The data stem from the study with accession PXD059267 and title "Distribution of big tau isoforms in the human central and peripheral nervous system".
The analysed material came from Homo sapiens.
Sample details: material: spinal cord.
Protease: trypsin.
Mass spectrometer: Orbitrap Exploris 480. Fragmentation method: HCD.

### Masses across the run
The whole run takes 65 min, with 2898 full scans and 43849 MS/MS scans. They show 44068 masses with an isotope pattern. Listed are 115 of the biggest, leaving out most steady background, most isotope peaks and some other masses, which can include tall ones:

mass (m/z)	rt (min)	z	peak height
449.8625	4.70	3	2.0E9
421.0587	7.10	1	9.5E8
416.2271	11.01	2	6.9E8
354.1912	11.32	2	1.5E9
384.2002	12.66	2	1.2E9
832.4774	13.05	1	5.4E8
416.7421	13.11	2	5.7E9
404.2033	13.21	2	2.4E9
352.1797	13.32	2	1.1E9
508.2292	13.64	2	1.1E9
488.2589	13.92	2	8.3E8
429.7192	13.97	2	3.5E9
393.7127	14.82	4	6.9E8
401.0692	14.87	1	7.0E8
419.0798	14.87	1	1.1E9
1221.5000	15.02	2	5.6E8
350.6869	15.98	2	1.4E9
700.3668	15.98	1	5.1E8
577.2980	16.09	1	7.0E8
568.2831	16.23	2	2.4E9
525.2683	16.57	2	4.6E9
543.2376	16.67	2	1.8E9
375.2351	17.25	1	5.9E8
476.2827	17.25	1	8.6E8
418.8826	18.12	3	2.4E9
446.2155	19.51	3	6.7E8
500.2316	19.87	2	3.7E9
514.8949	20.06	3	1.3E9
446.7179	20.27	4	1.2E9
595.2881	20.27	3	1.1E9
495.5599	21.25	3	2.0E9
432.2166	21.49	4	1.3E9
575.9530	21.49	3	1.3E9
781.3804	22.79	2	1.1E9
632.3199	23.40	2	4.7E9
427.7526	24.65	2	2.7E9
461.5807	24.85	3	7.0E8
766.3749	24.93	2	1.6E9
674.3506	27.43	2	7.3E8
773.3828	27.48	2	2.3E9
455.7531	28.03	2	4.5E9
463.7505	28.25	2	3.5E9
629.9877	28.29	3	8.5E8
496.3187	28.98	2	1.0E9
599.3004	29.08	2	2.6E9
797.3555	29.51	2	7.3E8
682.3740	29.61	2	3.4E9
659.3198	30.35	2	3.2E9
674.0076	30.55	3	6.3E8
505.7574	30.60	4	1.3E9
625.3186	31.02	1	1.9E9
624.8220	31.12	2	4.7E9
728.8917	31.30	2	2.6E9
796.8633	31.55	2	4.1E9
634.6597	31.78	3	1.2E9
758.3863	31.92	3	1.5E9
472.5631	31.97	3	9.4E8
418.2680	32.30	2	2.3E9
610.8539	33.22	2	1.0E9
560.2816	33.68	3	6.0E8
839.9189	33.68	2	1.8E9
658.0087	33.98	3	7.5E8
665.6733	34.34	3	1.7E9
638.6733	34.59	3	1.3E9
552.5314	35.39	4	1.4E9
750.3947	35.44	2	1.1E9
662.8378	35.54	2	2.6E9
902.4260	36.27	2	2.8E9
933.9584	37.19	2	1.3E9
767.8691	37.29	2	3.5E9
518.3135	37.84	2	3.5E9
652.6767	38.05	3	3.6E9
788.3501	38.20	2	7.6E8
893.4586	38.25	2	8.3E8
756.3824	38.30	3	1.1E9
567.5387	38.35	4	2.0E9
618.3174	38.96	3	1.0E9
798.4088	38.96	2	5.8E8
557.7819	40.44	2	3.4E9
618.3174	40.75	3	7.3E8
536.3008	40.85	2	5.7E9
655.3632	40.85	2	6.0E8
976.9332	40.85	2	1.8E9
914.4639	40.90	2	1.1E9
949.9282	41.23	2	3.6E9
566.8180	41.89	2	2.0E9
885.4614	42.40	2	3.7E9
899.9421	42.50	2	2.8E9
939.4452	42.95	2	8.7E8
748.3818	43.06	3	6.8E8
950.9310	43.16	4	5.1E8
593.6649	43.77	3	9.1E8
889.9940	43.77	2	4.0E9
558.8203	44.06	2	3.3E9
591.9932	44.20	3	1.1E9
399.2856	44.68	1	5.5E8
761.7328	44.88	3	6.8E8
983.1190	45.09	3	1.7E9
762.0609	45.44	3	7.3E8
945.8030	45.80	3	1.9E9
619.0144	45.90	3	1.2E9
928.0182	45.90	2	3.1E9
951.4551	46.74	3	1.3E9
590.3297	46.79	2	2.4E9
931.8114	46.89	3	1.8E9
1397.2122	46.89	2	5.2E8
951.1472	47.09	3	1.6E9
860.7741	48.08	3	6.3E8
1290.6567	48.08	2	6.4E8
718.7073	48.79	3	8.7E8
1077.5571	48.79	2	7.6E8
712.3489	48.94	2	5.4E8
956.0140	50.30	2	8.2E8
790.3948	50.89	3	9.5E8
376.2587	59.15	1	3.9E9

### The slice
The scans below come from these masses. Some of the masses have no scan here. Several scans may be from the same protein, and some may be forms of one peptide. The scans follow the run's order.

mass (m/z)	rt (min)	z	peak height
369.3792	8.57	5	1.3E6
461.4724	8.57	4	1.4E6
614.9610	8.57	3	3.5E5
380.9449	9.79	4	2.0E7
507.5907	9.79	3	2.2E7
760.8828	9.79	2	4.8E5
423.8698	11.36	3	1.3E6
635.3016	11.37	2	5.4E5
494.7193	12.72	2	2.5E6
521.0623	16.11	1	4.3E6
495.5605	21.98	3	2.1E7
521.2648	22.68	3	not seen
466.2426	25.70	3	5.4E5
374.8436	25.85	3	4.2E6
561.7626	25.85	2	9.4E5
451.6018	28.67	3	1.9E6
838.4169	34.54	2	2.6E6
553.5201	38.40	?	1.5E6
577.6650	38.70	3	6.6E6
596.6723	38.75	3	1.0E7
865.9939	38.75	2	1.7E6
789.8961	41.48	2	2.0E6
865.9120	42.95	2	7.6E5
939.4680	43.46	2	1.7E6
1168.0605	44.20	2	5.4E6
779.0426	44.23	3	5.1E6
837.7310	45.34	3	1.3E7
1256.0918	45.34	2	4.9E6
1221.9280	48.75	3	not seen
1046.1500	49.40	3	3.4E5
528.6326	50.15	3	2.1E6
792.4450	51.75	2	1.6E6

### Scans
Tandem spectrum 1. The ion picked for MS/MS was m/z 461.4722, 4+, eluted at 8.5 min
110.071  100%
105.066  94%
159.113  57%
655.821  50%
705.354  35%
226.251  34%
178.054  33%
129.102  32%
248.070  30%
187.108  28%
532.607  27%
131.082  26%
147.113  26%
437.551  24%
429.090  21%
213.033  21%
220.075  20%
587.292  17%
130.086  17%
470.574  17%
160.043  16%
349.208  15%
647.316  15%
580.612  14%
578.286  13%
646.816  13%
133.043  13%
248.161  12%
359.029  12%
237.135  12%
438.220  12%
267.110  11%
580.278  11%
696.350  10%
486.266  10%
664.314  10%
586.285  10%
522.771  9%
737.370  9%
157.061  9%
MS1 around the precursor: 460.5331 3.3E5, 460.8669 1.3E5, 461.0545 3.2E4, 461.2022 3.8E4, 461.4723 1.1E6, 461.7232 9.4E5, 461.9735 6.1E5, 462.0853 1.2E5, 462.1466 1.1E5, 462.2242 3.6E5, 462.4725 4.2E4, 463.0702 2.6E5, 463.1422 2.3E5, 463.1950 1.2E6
Peak labels: 147.113: y(1) +K | 248.161: y(2) +T | 349.208: y(3) +T | 486.266: y(4) +H | 737.370: y(6) +NH | 522.771: y(9)++ +GLH | 587.292: y(10)++ +E | 655.821: y(11)++ +H | 437.551: y(11)+++ | 705.354: y(12)++ +V | 470.574: y(12)+++ | 532.607: y(14)+++ +SV | 248.070: b(2) +SC[Carbamidomethyl] | 129.102: y(1)-H2O | 130.086: y(1)-NH3 | 578.286: y(10)-H2O++ | 646.816: y(11)-H2O++ | 696.350: y(12)-H2O++ | 220.075: a(2) | 159.113: internal SV-CO | 187.108: internal SV | 237.135: internal VH | 267.110: internal HE | 110.071: H immonium | 133.043: C(cam) immonium | 647.316: y(11)-H2O++ isotope
Best candidate: SC[Carbamidomethyl]SVVHEGLHNHHTTK (99%)

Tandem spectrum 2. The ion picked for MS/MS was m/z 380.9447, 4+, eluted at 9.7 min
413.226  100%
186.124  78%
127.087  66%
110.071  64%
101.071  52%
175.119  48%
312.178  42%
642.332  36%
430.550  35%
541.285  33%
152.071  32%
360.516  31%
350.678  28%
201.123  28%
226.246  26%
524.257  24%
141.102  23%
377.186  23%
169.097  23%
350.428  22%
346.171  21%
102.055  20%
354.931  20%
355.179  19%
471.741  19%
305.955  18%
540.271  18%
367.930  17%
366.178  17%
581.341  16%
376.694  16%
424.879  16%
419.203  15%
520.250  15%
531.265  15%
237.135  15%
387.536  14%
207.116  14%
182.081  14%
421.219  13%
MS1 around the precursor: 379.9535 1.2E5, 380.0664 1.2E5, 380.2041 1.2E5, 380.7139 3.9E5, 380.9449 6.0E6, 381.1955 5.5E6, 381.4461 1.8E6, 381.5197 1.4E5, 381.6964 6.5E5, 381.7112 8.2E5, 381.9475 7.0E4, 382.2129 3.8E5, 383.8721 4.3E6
Peak labels: 175.119: y(1) +R | 312.178: y(2) +H | 413.226: y(3) +T | 207.116: y(3)++ | 541.285: y(4) +Q | 642.332: y(5) +T | 421.219: y(7)++ +AQ | 471.741: y(8)++ +T | 540.271: y(9)++ +H | 360.516: y(9)+++ | 524.257: y(4)-NH3 | 377.186: y(6)-NH3++ | 531.265: y(9)-H2O++ | 186.124: a(2) | 237.135: internal VH | 366.178: internal EVH | 101.071: Q immonium | 102.055: E immonium | 110.071: H immonium
Best candidate: NVEVHTAQTQTHR (99%)

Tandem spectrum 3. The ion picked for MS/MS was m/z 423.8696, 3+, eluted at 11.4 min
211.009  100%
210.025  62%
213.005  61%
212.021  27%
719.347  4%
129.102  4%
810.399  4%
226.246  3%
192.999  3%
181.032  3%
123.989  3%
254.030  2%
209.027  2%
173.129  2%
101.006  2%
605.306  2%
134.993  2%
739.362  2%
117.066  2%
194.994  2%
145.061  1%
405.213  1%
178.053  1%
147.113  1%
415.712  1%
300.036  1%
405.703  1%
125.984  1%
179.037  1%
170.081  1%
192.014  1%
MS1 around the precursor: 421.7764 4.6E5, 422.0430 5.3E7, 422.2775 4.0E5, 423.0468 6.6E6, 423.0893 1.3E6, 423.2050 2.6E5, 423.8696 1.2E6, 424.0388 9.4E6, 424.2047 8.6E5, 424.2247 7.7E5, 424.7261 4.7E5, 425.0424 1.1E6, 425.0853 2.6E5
Peak labels: 147.113: y(1) +K | 739.362: y(6) | 810.399: y(7) +A | 405.703: y(7)++ | 145.061: b(2) +GS | 129.102: y(1)-H2O | 117.066: a(2)
Best candidate: GSDSIAYDKGEK (90%)
Source protein: Alpha-adducin (ADD1, P35611)

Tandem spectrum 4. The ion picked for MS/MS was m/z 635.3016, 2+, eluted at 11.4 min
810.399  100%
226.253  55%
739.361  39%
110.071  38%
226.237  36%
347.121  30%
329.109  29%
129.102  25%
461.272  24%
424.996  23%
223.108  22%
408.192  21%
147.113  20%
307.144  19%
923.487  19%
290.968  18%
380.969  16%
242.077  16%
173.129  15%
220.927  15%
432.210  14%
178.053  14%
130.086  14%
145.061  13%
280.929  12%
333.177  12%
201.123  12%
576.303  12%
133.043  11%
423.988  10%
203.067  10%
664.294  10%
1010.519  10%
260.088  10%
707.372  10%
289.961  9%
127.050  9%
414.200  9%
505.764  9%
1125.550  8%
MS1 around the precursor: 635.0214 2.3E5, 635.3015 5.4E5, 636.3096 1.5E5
Same neutral mass as scan 3, at another charge and at about the same time. The peaks in common include that scan's b(2), y(1), y(6) and y(7).
Peak labels: 147.113: y(1) +K | 333.177: y(3) +GE | 461.272: y(4) +K | 576.303: y(5) +D | 739.361: y(6) +Y | 810.399: y(7) +A | 923.487: y(8) +I | 1010.519: y(9) +S | 505.764: y(9)++ | 1125.550: y(10) +D | 145.061: b(2) +GS | 260.088: b(3) +D | 347.121: b(4) +S | 129.102: y(1)-H2O | 130.086: y(1)-NH3 | 127.050: b(2)-H2O | 242.077: b(3)-H2O | 329.109: b(4)-H2O | 173.129: internal SI-CO | 201.123: internal SI | 203.067: internal SD
Best candidate: GSDSIAYDKGEK (99%)
Source protein: Alpha-adducin (ADD1, P35611)

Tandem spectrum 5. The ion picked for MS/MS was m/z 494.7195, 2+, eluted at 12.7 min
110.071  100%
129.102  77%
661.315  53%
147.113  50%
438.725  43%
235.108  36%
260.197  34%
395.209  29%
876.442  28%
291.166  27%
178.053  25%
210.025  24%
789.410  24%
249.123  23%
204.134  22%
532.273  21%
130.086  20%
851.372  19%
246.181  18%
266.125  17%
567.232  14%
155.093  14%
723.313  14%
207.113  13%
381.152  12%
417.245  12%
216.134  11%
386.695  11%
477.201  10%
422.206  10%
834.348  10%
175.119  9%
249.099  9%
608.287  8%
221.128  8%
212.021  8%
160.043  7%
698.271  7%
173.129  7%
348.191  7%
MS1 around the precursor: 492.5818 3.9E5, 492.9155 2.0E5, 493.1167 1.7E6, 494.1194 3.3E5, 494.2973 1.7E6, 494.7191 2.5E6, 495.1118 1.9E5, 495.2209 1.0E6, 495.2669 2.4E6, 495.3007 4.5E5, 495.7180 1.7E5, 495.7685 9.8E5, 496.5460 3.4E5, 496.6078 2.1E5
Peak labels: 147.113: y(1) +K | 204.134: y(2) +G | 291.166: y(3) +S | 422.206: y(4) +M | 608.287: y(5) +W | 723.313: y(6) +D | 851.372: y(7) +Q | 266.125: b(2) +HQ | 381.152: b(3) +D | 567.232: b(4) +W | 698.271: b(5) +M | 129.102: y(1)-H2O | 130.086: y(1)-NH3 | 834.348: y(7)-NH3 | 249.099: b(2)-NH3 | 110.071: H immonium
Best candidate: HQDWMSGK (99%)

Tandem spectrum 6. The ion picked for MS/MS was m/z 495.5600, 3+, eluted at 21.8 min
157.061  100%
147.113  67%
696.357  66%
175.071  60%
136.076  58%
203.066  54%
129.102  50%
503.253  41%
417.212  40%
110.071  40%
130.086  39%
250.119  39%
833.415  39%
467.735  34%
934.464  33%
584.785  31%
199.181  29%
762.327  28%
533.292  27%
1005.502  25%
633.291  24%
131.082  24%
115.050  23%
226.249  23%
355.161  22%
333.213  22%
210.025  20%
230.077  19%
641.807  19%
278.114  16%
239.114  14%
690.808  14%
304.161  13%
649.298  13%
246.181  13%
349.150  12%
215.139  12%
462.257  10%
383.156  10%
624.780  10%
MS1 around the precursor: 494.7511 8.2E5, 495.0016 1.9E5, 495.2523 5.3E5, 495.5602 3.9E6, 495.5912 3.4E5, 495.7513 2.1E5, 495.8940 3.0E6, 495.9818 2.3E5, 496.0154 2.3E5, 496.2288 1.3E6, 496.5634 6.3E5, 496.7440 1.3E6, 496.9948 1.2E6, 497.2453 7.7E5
Peak labels: 147.113: y(1) +K | 246.181: y(2) +V | 333.213: y(3) +S | 462.257: y(4) +E | 533.292: y(5) +A | 696.357: y(6) +Y | 833.415: y(7) +H | 417.212: y(7)++ | 934.464: y(8) +T | 467.735: y(8)++ | 1005.502: y(9) +A | 503.253: y(9)++ | 584.785: y(10)++ +Y | 641.807: y(11)++ +N | 203.066: b(2) +SN[Deamidated] | 129.102: y(1)-H2O | 130.086: y(1)-NH3 | 633.291: y(11)-NH3++ | 690.808: y(12)-NH3++ | 175.071: a(2) | 230.077: internal N[Deamidated]N | 239.114: internal TH | 250.119: internal NY-CO | 278.114: internal NY | 349.150: internal NYA | 110.071: H immonium | 136.076: Y immonium
Best candidate: SN[Deamidated]NYATHYAESVK (98%)

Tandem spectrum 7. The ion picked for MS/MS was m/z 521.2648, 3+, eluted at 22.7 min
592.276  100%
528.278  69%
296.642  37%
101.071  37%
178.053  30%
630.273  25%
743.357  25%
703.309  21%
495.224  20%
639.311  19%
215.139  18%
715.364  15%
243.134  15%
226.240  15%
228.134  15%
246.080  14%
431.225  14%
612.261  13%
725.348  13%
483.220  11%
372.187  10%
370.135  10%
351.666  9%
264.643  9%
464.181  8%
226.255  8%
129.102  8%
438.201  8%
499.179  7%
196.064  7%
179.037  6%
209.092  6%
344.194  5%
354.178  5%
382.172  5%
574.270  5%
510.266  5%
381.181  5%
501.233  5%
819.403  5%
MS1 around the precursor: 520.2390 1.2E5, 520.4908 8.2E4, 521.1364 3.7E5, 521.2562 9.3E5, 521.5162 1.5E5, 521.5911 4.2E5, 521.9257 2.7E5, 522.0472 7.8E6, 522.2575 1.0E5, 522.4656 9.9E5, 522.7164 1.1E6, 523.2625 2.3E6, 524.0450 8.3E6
Peak labels: 215.139: b(2) +TL | 501.233: b(4) +ND[Carbamidomethyl] | 630.273: b(5) +E | 743.357: b(6) +L | 129.102: y(1)-H2O | 483.220: b(4)-H2O | 612.261: b(5)-H2O | 725.348: b(6)-H2O | 715.364: a(6)
Best candidate: TLND[Carbamidomethyl]ELEIIEGMK (30%); alternatively [Carbamidomethyl]-TLNDELEIIEGMK (5%)
Source protein: 60 kDa heat shock protein, mitochondrial (HSPD1, P10809), if the peptide is right

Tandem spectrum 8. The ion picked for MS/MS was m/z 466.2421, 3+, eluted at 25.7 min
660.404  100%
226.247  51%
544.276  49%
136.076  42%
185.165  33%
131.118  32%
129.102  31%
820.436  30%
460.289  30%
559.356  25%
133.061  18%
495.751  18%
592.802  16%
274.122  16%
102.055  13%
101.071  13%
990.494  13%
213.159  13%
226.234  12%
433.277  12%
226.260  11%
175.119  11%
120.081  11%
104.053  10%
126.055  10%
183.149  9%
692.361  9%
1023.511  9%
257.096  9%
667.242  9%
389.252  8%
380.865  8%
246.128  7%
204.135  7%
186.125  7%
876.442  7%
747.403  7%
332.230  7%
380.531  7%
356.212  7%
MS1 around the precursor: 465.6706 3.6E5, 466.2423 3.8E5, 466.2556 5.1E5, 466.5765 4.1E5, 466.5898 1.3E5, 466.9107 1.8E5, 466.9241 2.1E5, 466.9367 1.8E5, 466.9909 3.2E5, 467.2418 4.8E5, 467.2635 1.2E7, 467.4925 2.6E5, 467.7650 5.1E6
Peak labels: 332.230: y(3) +GKK | 433.277: y(4) +T | 747.403: y(7) +GQE | 876.442: y(8) +E | 1023.511: y(9) +F | 129.102: y(1)-H2O | 101.071: Q immonium | 102.055: E immonium | 120.081: F immonium | 136.076: Y immonium
Best candidate: YPLFEGQETGKK (85%)
Source protein: Glycine--tRNA ligase (GARS1, P41250)

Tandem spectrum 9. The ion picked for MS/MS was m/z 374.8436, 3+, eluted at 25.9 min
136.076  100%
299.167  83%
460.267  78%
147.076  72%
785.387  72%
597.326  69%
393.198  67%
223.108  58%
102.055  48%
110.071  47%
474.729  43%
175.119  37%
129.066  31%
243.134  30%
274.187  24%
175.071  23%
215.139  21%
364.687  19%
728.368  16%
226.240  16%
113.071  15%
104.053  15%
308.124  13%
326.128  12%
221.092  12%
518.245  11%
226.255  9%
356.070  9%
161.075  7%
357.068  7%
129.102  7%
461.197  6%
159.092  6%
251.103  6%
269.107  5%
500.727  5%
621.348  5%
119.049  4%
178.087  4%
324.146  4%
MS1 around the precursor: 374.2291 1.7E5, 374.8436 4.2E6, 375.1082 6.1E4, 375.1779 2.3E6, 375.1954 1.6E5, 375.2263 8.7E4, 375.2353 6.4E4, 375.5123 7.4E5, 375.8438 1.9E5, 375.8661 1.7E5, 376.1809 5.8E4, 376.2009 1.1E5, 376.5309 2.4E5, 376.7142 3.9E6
Peak labels: 175.119: y(1) +R | 274.187: y(2) +V | 460.267: y(3) +W | 597.326: y(4) +H | 299.167: y(4)++ | 728.368: y(5) +M | 364.687: y(5)++ | 785.387: y(6) +G | 393.198: y(6)++ | 474.729: y(7)++ +Y | 518.245: y(8)++ +S | 175.071: b(2) +SS | 147.076: a(2) | 221.092: internal YG | 223.108: internal SY-CO | 251.103: internal SY | 269.107: internal MH | 308.124: internal SYG | 324.146: internal HW | 326.128: internal GMH | 104.053: M immonium | 110.071: H immonium | 136.076: Y immonium | 159.092: W immonium
Best candidate: SSYGMHWVR (99%)
Source protein: Immunoglobulin heavy variable 3-30-5 (IGHV3-30-5, P0DP03) (or a close relative)

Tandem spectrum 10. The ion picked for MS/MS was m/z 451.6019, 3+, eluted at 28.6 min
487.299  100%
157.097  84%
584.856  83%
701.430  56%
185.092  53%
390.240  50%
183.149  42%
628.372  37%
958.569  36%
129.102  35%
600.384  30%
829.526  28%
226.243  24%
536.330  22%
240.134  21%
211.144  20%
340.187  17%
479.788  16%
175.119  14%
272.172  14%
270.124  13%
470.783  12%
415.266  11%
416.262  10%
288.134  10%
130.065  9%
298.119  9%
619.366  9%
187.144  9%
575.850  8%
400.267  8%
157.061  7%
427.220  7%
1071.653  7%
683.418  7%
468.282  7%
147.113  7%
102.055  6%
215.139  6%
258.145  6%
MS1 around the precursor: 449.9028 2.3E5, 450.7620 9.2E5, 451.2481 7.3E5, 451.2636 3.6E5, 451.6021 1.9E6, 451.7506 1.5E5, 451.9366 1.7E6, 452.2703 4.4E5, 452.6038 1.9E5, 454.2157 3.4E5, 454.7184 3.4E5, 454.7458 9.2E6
Peak labels: 175.119: y(1) +R | 272.172: y(2) +P | 400.267: y(3) +K | 487.299: y(4) +S | 600.384: y(5) +I | 701.430: y(6) +T | 829.526: y(7) +K | 415.266: y(7)++ | 958.569: y(8) +E | 479.788: y(8)++ | 1071.653: y(9) +I | 536.330: y(9)++ | 584.856: y(10)++ +P | 390.240: y(10)+++ | 628.372: y(11)++ +S | 185.092: b(2) +PS | 683.418: y(6)-H2O | 470.783: y(8)-H2O++ | 575.850: y(10)-H2O++ | 619.366: y(11)-H2O++ | 157.097: a(2) | 183.149: internal PI-CO | 187.144: internal TI-CO | 211.144: internal PI | 215.139: internal TI | 240.134: internal EK-H2O | 258.145: internal EK | 340.187: internal PIE | 427.220: internal SPIE | 468.282: internal PIEK | 102.055: E immonium
Best candidate: PSPIEKTISKPR (99%)

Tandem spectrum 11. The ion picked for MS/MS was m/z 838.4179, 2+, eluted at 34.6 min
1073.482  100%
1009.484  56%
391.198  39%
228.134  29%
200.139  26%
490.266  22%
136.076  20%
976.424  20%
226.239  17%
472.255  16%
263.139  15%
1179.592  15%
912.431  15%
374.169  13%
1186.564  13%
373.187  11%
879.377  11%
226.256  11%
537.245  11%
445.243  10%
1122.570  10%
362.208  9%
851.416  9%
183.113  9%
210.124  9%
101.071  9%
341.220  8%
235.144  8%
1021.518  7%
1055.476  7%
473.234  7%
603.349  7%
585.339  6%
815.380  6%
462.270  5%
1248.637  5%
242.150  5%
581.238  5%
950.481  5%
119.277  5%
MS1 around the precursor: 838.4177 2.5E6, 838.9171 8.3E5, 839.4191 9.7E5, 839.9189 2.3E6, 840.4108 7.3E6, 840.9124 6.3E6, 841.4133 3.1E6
Peak labels: 879.377: y(7) | 976.424: y(8) +P | 1073.482: y(9) +P | 537.245: y(9)++ | 1186.564: y(10) +L | 228.134: b(2) +QV | 391.198: b(3) +Y | 490.266: b(4) +V | 603.349: b(5) +L | 815.380: y(7)-CH4SO | 912.431: y(8)-CH4SO | 1009.484: y(9)-CH4SO | 1055.476: y(9)-H2O | 1122.570: y(10)-CH4SO | 210.124: b(2)-H2O | 373.187: b(3)-H2O | 374.169: b(3)-NH3 | 472.255: b(4)-H2O | 585.339: b(5)-H2O | 101.071: a(1) | 200.139: a(2) | 462.270: a(4) | 235.144: internal VY-CO | 263.139: internal VY | 362.208: internal VYV | 136.076: Y immonium
Best candidate: QVYVLPPPEEEM[Oxidation]TK (75%); alternatively QVYVLPPP[Oxidation]EEEMTK (10%)

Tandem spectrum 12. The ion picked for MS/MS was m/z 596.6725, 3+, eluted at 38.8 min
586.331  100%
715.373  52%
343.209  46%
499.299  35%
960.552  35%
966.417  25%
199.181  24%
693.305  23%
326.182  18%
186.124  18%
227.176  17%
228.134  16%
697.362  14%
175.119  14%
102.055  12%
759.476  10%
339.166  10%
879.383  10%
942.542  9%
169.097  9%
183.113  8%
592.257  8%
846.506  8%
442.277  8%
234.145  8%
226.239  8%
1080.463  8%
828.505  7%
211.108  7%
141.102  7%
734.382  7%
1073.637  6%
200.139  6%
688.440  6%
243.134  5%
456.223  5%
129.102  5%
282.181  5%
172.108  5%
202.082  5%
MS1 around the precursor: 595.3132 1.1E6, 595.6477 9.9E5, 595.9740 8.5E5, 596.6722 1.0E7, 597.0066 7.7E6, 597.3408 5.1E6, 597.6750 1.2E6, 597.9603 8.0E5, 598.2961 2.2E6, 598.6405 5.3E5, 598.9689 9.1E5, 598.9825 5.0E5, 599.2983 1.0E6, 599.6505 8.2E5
Peak labels: 175.119: y(1) +R | 343.209: y(3) +PA | 172.108: y(3)++ | 442.277: y(4) +V | 499.299: y(5) +G | 586.331: y(6) +S | 715.373: y(7) +E | 227.176: b(2) +LL | 688.440: b(5) +IK[Carbamidomethyl]Y | 759.476: b(6) +A | 846.506: b(7) +S | 960.552: b(8) +N | 1073.637: b(9) +L | 326.182: y(3)-NH3 | 697.362: y(7)-H2O | 828.505: b(7)-H2O | 942.542: b(8)-H2O | 199.181: a(2) | 141.102: internal PA-CO | 169.097: internal PA | 200.139: internal NL-CO | 202.082: internal SN | 228.134: internal NL | 243.134: internal LE | 102.055: E immonium
Best candidate: LLIK[Carbamidomethyl]YASNLESGVPAR (70%)

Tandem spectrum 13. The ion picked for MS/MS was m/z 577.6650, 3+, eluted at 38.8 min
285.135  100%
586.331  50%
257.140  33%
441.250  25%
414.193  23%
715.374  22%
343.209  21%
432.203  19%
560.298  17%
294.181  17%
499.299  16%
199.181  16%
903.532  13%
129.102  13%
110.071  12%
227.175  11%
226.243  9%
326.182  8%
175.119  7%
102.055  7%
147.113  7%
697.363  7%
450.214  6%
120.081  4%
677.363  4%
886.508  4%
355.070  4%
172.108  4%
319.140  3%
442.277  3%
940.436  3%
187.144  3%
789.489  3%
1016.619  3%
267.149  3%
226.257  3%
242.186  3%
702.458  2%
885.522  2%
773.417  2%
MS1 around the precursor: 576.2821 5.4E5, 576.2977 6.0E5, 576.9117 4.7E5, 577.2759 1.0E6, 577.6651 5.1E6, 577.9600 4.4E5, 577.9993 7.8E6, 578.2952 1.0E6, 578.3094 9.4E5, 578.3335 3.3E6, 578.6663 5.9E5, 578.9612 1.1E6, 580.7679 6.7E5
Peak labels: 175.119: y(1) +R | 343.209: y(3) +PA | 172.108: y(3)++ | 442.277: y(4) +V | 499.299: y(5) +G | 586.331: y(6) +S | 715.374: y(7) +E | 227.175: b(2) +LL | 702.458: b(6) | 789.489: b(7) +S | 903.532: b(8) +N | 1016.619: b(9) +L | 326.182: y(3)-NH3 | 697.363: y(7)-H2O | 885.522: b(8)-H2O | 886.508: b(8)-NH3 | 199.181: a(2) | 102.055: E immonium
Best candidate: LLIKYASNLESGVPAR (99%)

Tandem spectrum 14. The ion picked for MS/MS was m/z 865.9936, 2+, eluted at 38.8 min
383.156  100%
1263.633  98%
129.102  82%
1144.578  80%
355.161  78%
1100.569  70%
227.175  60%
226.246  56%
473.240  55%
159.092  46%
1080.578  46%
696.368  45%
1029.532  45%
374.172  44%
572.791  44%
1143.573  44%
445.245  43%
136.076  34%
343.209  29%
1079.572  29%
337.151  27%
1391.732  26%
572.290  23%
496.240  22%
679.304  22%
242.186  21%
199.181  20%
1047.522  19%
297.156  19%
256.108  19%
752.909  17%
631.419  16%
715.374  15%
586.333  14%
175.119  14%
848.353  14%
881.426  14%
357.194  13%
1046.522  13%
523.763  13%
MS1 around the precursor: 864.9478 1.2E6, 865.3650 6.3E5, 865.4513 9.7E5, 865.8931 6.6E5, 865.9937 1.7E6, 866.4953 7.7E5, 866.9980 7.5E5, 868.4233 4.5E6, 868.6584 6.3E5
The same neutral mass as scan 13, in a different charge state and at about the same time. The peaks in common include scan 13's b(2), y(1), y(3), y(6) and y(7).
Peak labels: 175.119: y(1) +R | 343.209: y(3) +PA | 586.333: y(6) +SGV | 715.374: y(7) +E | 1029.532: y(10) +SNL | 1100.569: y(11) +A | 1263.633: y(12) +Y | 1391.732: y(13) +K | 696.368: y(13)++ | 752.909: y(14)++ +I | 227.175: b(2) +LL | 631.419: b(5) +IKY | 199.181: a(2) | 136.076: Y immonium
Best candidate: LLIKYASNLESGVPAR (99%)

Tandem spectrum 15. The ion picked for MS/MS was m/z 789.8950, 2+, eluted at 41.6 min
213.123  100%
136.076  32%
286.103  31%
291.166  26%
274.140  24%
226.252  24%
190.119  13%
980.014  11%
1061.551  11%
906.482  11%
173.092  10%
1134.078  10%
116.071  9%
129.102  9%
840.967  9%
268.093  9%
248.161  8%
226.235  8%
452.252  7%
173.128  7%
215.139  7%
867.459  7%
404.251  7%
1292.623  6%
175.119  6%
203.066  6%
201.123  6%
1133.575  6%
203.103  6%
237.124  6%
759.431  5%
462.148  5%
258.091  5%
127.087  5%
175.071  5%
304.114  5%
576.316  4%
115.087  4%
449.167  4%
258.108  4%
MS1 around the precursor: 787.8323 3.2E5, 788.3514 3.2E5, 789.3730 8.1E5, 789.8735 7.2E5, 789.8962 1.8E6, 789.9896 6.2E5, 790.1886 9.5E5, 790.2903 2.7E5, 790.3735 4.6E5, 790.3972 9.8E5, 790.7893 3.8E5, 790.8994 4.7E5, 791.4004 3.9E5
Peak labels: 116.071: y(1) +P | 213.123: y(2) +P | 215.139: a(2) | 452.252: internal PSGPI
Best candidate: LEPSGPISTINPC[Carbamidomethyl]PP (60%)

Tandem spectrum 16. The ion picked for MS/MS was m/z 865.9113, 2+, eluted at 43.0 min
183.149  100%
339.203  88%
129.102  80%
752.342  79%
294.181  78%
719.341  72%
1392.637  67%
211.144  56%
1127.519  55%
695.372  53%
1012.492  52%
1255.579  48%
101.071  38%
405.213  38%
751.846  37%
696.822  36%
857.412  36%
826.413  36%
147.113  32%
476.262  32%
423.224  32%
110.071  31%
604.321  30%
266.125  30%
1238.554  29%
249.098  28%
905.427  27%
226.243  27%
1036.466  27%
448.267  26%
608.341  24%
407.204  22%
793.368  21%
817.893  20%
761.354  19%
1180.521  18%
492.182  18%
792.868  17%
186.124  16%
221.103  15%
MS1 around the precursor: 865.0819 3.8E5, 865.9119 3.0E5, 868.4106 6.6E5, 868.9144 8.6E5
Peak labels: 147.113: y(1) +K | 294.181: y(2) +F | 423.224: y(3) +E | 608.341: y(5) +GK | 695.372: y(6) +S | 826.413: y(7) +M | 1012.492: y(8) +W | 1127.519: y(9) +D | 1255.579: y(10) +Q | 1392.637: y(11) +H | 696.822: y(11)++ | 211.144: b(2) +PI | 339.203: b(3) +Q | 476.262: b(4) +H | 604.321: b(5) +Q | 719.341: b(6) +D | 905.427: b(7) +W | 1036.466: b(8) +M | 1180.521: b(10) +SG | 792.868: b(13)++ +KEF | 129.102: y(1)-H2O | 405.213: y(3)-H2O | 1238.554: y(10)-NH3 | 751.846: y(12)-H2O++ | 752.342: y(12)-NH3++ | 183.149: a(2) | 448.267: a(4) | 857.412: parent-NH3++ | 186.124: internal GK | 266.125: internal QH | 101.071: Q immonium | 110.071: H immonium | 793.368: b(13)++ isotope
Best candidate: PIQHQDWMSGKEFK (90%)

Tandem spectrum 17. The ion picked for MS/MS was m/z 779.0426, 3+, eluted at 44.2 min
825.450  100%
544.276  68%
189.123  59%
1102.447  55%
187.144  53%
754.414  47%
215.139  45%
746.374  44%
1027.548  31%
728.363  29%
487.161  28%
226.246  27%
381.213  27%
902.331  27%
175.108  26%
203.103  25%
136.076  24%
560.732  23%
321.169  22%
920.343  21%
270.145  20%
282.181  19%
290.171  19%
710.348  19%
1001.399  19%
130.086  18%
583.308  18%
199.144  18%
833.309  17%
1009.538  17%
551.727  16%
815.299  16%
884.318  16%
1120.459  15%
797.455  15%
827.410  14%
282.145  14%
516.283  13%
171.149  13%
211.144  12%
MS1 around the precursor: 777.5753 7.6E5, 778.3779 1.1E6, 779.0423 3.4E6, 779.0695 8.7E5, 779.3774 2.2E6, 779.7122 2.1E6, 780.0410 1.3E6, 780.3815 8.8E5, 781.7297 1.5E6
Peak labels: 189.123: y(2) +LG | 290.171: y(3) +T | 203.103: b(2) +TT | 583.308: b(6) | 746.374: b(7) +Y | 1027.548: b(10) +PLA | 282.145: b(3)-H2O | 728.363: b(7)-H2O | 1009.538: b(10)-H2O | 175.108: a(2) | 282.181: internal PLA | 381.213: internal PPSV | 487.161: internal PGC[Carbamidomethyl]GD | 544.276: internal PPSVY | 136.076: Y immonium
Best candidate: TTPPSVYPLAPGC[Carbamidomethyl]GDTTGSSVTLG (90%)

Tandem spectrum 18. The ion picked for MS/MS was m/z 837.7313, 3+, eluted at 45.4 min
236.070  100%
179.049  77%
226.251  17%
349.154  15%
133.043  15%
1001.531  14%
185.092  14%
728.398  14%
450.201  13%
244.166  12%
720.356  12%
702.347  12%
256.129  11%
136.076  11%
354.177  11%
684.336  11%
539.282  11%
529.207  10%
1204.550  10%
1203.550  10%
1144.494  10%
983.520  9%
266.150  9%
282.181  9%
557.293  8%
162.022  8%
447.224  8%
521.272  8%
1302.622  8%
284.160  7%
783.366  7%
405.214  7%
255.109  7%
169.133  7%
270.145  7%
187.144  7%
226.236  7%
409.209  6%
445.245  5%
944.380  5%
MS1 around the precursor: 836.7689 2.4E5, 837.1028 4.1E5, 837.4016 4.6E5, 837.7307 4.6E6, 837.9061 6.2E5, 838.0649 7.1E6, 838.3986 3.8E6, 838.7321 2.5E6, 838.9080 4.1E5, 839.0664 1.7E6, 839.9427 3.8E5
Peak labels: 179.049: y(1) +C[Carbamidomethyl] | 236.070: y(2) +G | 349.154: y(3) +L | 450.201: y(4) +T | 557.293: b(6) | 720.356: b(7) +Y | 1001.531: b(10) +PLA | 185.092: b(2)-H2O | 256.129: b(3)-H2O | 539.282: b(6)-H2O | 702.347: b(7)-H2O | 983.520: b(10)-H2O | 266.150: internal PSV-H2O | 270.145: internal TAP | 282.181: internal PLA | 284.160: internal PSV | 445.245: internal YPLA | 447.224: internal PSVY | 529.207: internal PVC[Carbamidomethyl]GD | 133.043: C(cam) immonium | 136.076: Y immonium
Best candidate: TTAPSVYPLAPVC[Carbamidomethyl]GDTTGSSVTLGC[Carbamidomethyl] (90%)

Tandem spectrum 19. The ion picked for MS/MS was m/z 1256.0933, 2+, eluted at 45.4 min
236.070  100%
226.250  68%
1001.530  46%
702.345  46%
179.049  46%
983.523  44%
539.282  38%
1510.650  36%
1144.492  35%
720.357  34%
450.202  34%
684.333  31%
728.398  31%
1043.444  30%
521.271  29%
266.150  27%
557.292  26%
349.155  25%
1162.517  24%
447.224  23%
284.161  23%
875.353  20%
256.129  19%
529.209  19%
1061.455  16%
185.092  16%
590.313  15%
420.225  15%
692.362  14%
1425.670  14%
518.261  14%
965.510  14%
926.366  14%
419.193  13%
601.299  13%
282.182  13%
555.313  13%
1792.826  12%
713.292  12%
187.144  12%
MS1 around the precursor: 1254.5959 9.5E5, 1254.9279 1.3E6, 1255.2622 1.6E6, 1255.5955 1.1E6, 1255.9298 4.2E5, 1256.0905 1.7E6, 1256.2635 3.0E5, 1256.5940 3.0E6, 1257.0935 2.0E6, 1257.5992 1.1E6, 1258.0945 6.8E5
The same neutral mass as scan 18, in a different charge state and at about the same time. Shared peaks include that scan's b(6), b(7), b(10), y(1), y(2), y(3) and y(4).
Peak labels: 179.049: y(1) +C[Carbamidomethyl] | 236.070: y(2) +G | 349.155: y(3) +L | 450.202: y(4) +T | 1510.650: y(15) | 557.292: b(6) | 720.357: b(7) +Y | 1001.530: b(10) +PLA | 185.092: b(2)-H2O | 256.129: b(3)-H2O | 539.282: b(6)-H2O | 702.345: b(7)-H2O | 983.523: b(10)-H2O | 692.362: a(7) | 266.150: internal PSV-H2O | 282.182: internal PLA | 284.161: internal PSV | 447.224: internal PSVY | 529.209: internal PVC[Carbamidomethyl]GD
Best candidate: TTAPSVYPLAPVC[Carbamidomethyl]GDTTGSSVTLGC[Carbamidomethyl] (90%)

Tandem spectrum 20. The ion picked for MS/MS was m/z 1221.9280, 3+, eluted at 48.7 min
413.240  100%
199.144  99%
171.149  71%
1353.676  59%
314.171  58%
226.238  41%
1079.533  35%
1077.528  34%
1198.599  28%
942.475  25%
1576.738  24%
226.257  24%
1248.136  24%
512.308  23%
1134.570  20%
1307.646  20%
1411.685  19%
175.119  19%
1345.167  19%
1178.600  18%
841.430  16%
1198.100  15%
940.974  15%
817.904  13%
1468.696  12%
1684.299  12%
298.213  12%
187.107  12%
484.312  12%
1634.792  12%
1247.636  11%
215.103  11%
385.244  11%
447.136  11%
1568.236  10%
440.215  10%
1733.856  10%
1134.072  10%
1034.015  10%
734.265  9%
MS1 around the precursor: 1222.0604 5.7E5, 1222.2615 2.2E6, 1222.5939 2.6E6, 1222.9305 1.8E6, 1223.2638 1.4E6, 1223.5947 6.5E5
Peak labels: 175.119: y(1) +R | 841.430: y(7) | 942.475: y(8) +T | 1079.533: y(9) +H | 1178.600: y(10) +V | 1307.646: y(11) +E | 1634.792: y(14) +NNV | 817.904: y(14)++ | 1733.856: y(15) +V | 940.974: y(16)++ +F | 1034.015: y(17)++ +W | 1077.528: y(18)++ +S | 1134.072: y(19)++ +I | 1198.100: y(20)++ +Q | 1247.636: y(21)++ +V | 1353.676: y(23)++ +PD | 1468.696: y(25)++ +DD | 1576.738: y(27)++ +SE | 199.144: b(2) +VV | 298.213: b(3) +V | 413.240: b(4) +D | 512.308: b(5) +V | 1345.167: y(23)-NH3++ | 1568.236: y(27)-NH3++ | 171.149: a(2) | 385.244: a(4) | 484.312: a(5) | 187.107: internal VS | 215.103: internal VD | 314.171: internal VVD | 440.215: internal PDVQ | 447.136: internal SEDD | 1134.570: y(19)++ isotope | 1198.599: y(20)++ isotope | 1248.136: y(21)++ isotope
Best candidate: VVVDVSEDDPDVQISWFVNNVEVHTAQTQTHR (99%)

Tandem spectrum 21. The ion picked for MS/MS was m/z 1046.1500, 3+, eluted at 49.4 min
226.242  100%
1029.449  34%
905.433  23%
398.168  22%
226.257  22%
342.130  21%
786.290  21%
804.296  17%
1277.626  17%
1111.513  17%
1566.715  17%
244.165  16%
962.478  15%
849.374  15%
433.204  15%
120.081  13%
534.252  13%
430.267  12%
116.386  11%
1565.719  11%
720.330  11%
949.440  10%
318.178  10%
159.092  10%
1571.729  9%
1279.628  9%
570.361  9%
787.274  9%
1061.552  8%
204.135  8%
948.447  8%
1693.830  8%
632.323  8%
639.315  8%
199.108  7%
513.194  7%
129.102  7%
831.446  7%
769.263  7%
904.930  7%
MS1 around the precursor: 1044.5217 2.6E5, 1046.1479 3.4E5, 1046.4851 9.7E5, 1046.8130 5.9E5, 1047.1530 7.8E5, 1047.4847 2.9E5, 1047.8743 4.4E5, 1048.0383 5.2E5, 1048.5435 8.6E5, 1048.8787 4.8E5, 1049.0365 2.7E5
Peak labels: 204.135: y(2) +GK | 318.178: y(3) +N | 433.204: y(4) +N[Deamidated] | 534.252: y(5) +T | 720.330: y(6) +W | 849.374: y(7) +E | 948.447: y(8) +V | 1111.513: y(9) +Y | 1565.719: y(13) | 570.361: b(5) | 831.446: b(7) +TC[Carbamidomethyl] | 962.478: b(8) +M | 1061.552: b(9) +V | 1277.626: b(11) +TD | 639.315: b(11)++ | 1571.729: b(13) +FM[Oxidation] | 129.102: y(1)-H2O | 1029.449: y(17)-H2O++ | 120.081: b(2)-H2O++ | 342.130: internal PED | 159.092: W immonium | 1566.715: y(13) isotope
Best candidate: KQVTLTC[Carbamidomethyl]MVTDFM[Oxidation]PEDIYVEWTN[Deamidated]NGK (70%); alternatively KQVTLTC[Carbamidomethyl]MVTDFM[Oxidation]PEDIYVEWTNN[Deamidated]GK (25%)

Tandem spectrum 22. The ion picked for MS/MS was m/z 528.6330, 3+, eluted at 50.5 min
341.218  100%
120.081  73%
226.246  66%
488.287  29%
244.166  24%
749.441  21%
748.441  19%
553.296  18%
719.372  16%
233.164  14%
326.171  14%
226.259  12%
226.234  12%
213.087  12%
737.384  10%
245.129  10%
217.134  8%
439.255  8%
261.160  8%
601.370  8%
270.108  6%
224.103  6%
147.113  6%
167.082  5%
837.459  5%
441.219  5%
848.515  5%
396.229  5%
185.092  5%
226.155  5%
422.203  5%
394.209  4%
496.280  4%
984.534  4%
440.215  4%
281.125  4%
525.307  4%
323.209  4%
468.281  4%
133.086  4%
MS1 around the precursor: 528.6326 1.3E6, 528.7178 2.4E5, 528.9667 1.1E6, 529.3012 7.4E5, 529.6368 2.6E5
Peak labels: 147.113: y(1) +K | 244.166: y(2) +P | 341.218: y(3) +P | 488.287: y(4) +F | 601.370: y(5) +I | 748.441: y(6) +F | 213.087: b(2) +PD | 326.171: b(3) +L | 439.255: b(4) +L | 496.280: b(5) +G | 553.296: b(6) +G | 737.384: b(8) +PS | 226.155: y(2)-H2O | 323.209: y(3)-H2O | 719.372: b(8)-H2O | 185.092: a(2) | 468.281: a(5) | 525.307: a(6) | 217.134: internal FP-CO | 233.164: internal FI-CO | 245.129: internal FP | 261.160: internal FI | 120.081: F immonium
Best candidate: PDLLGGPSVFIFPPK (99%)

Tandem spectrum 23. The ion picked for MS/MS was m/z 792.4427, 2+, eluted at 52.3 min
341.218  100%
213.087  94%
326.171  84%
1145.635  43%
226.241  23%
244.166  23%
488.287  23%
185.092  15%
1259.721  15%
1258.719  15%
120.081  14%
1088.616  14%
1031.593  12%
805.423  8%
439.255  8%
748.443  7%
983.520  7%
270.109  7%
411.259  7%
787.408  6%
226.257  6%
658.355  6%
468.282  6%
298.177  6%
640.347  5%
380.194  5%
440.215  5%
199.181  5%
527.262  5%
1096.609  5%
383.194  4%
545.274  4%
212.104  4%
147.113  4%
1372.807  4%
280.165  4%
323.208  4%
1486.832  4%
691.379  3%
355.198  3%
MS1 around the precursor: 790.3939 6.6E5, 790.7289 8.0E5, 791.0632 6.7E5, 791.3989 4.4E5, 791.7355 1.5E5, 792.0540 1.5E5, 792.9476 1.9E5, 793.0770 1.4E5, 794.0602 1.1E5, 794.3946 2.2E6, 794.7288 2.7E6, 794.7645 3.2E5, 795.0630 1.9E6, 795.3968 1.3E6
The same neutral mass as scan 22, in a different charge state, but 2 min later. The peaks in common include that scan's b(2), b(3), b(4), y(1), y(2), y(3), y(4) and y(6).
Peak labels: 147.113: y(1) +K | 244.166: y(2) +P | 341.218: y(3) +P | 488.287: y(4) +F | 748.443: y(6) +FI | 1031.593: y(9) +PSV | 1088.616: y(10) +G | 1145.635: y(11) +G | 1258.719: y(12) +L | 1486.832: y(14) +DL | 213.087: b(2) +PD | 326.171: b(3) +L | 439.255: b(4) +L | 983.520: b(10) | 1096.609: b(11) +I | 323.208: y(3)-H2O | 185.092: a(2) | 298.177: a(3) | 411.259: a(4) | 212.104: internal GGP | 691.379: internal PSVFIF | 120.081: F immonium | 1259.721: y(12) isotope
Best candidate: PDLLGGPSVFIFPPK (99%)

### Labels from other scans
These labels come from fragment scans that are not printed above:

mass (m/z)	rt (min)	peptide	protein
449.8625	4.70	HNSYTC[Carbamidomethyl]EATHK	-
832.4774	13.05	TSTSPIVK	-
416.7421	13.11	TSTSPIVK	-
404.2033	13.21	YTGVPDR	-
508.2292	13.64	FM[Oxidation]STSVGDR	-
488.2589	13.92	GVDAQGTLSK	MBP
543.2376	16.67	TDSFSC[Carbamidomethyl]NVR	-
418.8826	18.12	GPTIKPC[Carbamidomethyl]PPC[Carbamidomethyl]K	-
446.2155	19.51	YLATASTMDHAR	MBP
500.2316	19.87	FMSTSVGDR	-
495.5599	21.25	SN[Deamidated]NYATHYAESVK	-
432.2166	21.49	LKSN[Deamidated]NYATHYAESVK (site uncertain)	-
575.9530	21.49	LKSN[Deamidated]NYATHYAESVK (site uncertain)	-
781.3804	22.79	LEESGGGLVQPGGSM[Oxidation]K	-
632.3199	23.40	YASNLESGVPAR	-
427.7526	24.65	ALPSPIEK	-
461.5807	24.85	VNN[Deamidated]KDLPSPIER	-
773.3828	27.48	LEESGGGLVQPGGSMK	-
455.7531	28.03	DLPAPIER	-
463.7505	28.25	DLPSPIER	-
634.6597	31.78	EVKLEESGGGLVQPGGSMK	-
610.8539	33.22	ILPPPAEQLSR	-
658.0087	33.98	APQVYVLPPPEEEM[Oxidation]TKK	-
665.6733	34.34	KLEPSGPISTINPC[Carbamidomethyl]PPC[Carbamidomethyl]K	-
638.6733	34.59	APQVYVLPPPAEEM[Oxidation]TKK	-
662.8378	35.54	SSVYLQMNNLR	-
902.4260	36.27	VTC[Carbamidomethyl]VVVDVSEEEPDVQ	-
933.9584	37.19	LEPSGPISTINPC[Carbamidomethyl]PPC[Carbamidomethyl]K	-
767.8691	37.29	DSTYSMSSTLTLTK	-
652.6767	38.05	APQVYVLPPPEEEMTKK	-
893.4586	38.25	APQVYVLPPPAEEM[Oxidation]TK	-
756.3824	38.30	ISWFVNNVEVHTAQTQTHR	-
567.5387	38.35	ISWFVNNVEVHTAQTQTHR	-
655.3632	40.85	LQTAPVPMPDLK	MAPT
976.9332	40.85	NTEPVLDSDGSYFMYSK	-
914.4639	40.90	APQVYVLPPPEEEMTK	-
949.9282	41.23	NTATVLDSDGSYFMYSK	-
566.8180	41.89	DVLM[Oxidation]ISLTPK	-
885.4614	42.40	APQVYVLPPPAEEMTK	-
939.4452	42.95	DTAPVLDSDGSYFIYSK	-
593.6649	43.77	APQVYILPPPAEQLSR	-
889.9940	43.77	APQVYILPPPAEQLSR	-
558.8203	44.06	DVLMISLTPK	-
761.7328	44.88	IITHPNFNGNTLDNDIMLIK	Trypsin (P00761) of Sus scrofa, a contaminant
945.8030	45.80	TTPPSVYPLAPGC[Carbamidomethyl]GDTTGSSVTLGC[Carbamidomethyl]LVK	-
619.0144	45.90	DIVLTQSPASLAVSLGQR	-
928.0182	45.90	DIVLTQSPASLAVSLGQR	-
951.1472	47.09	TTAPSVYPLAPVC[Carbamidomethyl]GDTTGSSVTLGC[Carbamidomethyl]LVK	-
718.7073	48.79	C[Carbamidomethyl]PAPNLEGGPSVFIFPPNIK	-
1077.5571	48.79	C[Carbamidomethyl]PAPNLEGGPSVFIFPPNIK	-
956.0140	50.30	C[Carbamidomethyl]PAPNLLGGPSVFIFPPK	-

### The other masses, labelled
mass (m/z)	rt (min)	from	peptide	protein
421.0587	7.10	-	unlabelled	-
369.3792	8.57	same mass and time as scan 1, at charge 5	SC[Carbamidomethyl]SVVHEGLHNHHTTK	-
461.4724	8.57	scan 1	SC[Carbamidomethyl]SVVHEGLHNHHTTK	-
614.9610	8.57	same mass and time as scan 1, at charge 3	SC[Carbamidomethyl]SVVHEGLHNHHTTK	-
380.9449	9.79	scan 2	NVEVHTAQTQTHR	-
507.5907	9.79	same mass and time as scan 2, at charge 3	NVEVHTAQTQTHR	-
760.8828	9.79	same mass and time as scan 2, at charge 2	NVEVHTAQTQTHR	-
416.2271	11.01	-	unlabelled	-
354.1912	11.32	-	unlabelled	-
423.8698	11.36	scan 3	GSDSIAYDKGEK	ADD1
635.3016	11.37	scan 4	GSDSIAYDKGEK	ADD1
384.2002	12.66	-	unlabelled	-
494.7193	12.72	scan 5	HQDWMSGK	-
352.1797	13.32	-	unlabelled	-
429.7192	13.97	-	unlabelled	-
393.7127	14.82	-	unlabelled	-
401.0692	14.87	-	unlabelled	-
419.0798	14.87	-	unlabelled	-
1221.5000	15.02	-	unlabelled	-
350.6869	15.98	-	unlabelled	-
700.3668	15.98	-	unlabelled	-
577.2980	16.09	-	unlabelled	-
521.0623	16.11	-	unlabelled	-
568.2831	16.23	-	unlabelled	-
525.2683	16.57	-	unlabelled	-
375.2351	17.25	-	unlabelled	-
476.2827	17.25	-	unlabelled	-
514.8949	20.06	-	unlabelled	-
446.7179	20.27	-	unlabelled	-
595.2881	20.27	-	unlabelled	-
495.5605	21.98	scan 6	SN[Deamidated]NYATHYAESVK	-
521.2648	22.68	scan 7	TLND[Carbamidomethyl]ELEIIEGMK (only a guess)	HSPD1, if the peptide is right
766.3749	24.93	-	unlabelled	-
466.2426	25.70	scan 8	YPLFEGQETGKK	GARS1
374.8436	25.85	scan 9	SSYGMHWVR	IGHV3-30-5 (or a close relative)
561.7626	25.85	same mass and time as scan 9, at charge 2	SSYGMHWVR	IGHV3-30-5 (or a close relative)
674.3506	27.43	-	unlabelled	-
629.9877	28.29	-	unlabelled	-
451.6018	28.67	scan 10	PSPIEKTISKPR	-
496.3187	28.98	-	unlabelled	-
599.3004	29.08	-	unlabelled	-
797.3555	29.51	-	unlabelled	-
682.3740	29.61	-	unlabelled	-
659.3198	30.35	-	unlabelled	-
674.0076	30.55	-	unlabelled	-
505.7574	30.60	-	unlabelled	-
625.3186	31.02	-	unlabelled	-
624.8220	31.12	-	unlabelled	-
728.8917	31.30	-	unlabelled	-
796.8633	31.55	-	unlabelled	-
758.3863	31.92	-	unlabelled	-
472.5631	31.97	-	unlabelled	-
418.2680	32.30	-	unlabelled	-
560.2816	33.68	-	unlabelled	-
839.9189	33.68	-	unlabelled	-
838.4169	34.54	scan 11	QVYVLPPPEEEM[Oxidation]TK (site uncertain)	-
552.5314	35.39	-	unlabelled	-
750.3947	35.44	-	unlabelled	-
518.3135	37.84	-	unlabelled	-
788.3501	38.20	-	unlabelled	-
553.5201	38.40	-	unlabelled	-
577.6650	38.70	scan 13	LLIKYASNLESGVPAR	-
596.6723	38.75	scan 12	LLIK[Carbamidomethyl]YASNLESGVPAR (uncertain)	-
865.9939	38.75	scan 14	LLIKYASNLESGVPAR	-
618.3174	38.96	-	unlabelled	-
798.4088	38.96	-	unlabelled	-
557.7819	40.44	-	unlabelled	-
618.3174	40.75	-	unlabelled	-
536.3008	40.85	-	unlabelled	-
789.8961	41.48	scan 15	LEPSGPISTINPC[Carbamidomethyl]PP (uncertain)	-
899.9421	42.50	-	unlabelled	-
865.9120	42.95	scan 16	PIQHQDWMSGKEFK	-
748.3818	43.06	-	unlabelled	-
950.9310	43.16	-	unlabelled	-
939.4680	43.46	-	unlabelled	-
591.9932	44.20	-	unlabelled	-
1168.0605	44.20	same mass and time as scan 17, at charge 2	TTPPSVYPLAPGC[Carbamidomethyl]GDTTGSSVTLG	-
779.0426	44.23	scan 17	TTPPSVYPLAPGC[Carbamidomethyl]GDTTGSSVTLG	-
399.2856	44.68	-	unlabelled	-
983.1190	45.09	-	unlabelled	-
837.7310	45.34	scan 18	TTAPSVYPLAPVC[Carbamidomethyl]GDTTGSSVTLGC[Carbamidomethyl]	-
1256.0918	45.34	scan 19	TTAPSVYPLAPVC[Carbamidomethyl]GDTTGSSVTLGC[Carbamidomethyl]	-
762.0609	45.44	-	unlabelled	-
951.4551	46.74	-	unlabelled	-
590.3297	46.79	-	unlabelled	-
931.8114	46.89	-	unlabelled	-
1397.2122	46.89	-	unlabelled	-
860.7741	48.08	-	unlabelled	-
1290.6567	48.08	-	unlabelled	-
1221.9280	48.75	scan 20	VVVDVSEDDPDVQISWFVNNVEVHTAQTQTHR	-
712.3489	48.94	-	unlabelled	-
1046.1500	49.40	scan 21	KQVTLTC[Carbamidomethyl]MVTDFM[Oxidation]PEDIYVEWTN[Deamidated]NGK (site uncertain)	-
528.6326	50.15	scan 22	PDLLGGPSVFIFPPK	-
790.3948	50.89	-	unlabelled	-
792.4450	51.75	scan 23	PDLLGGPSVFIFPPK	-
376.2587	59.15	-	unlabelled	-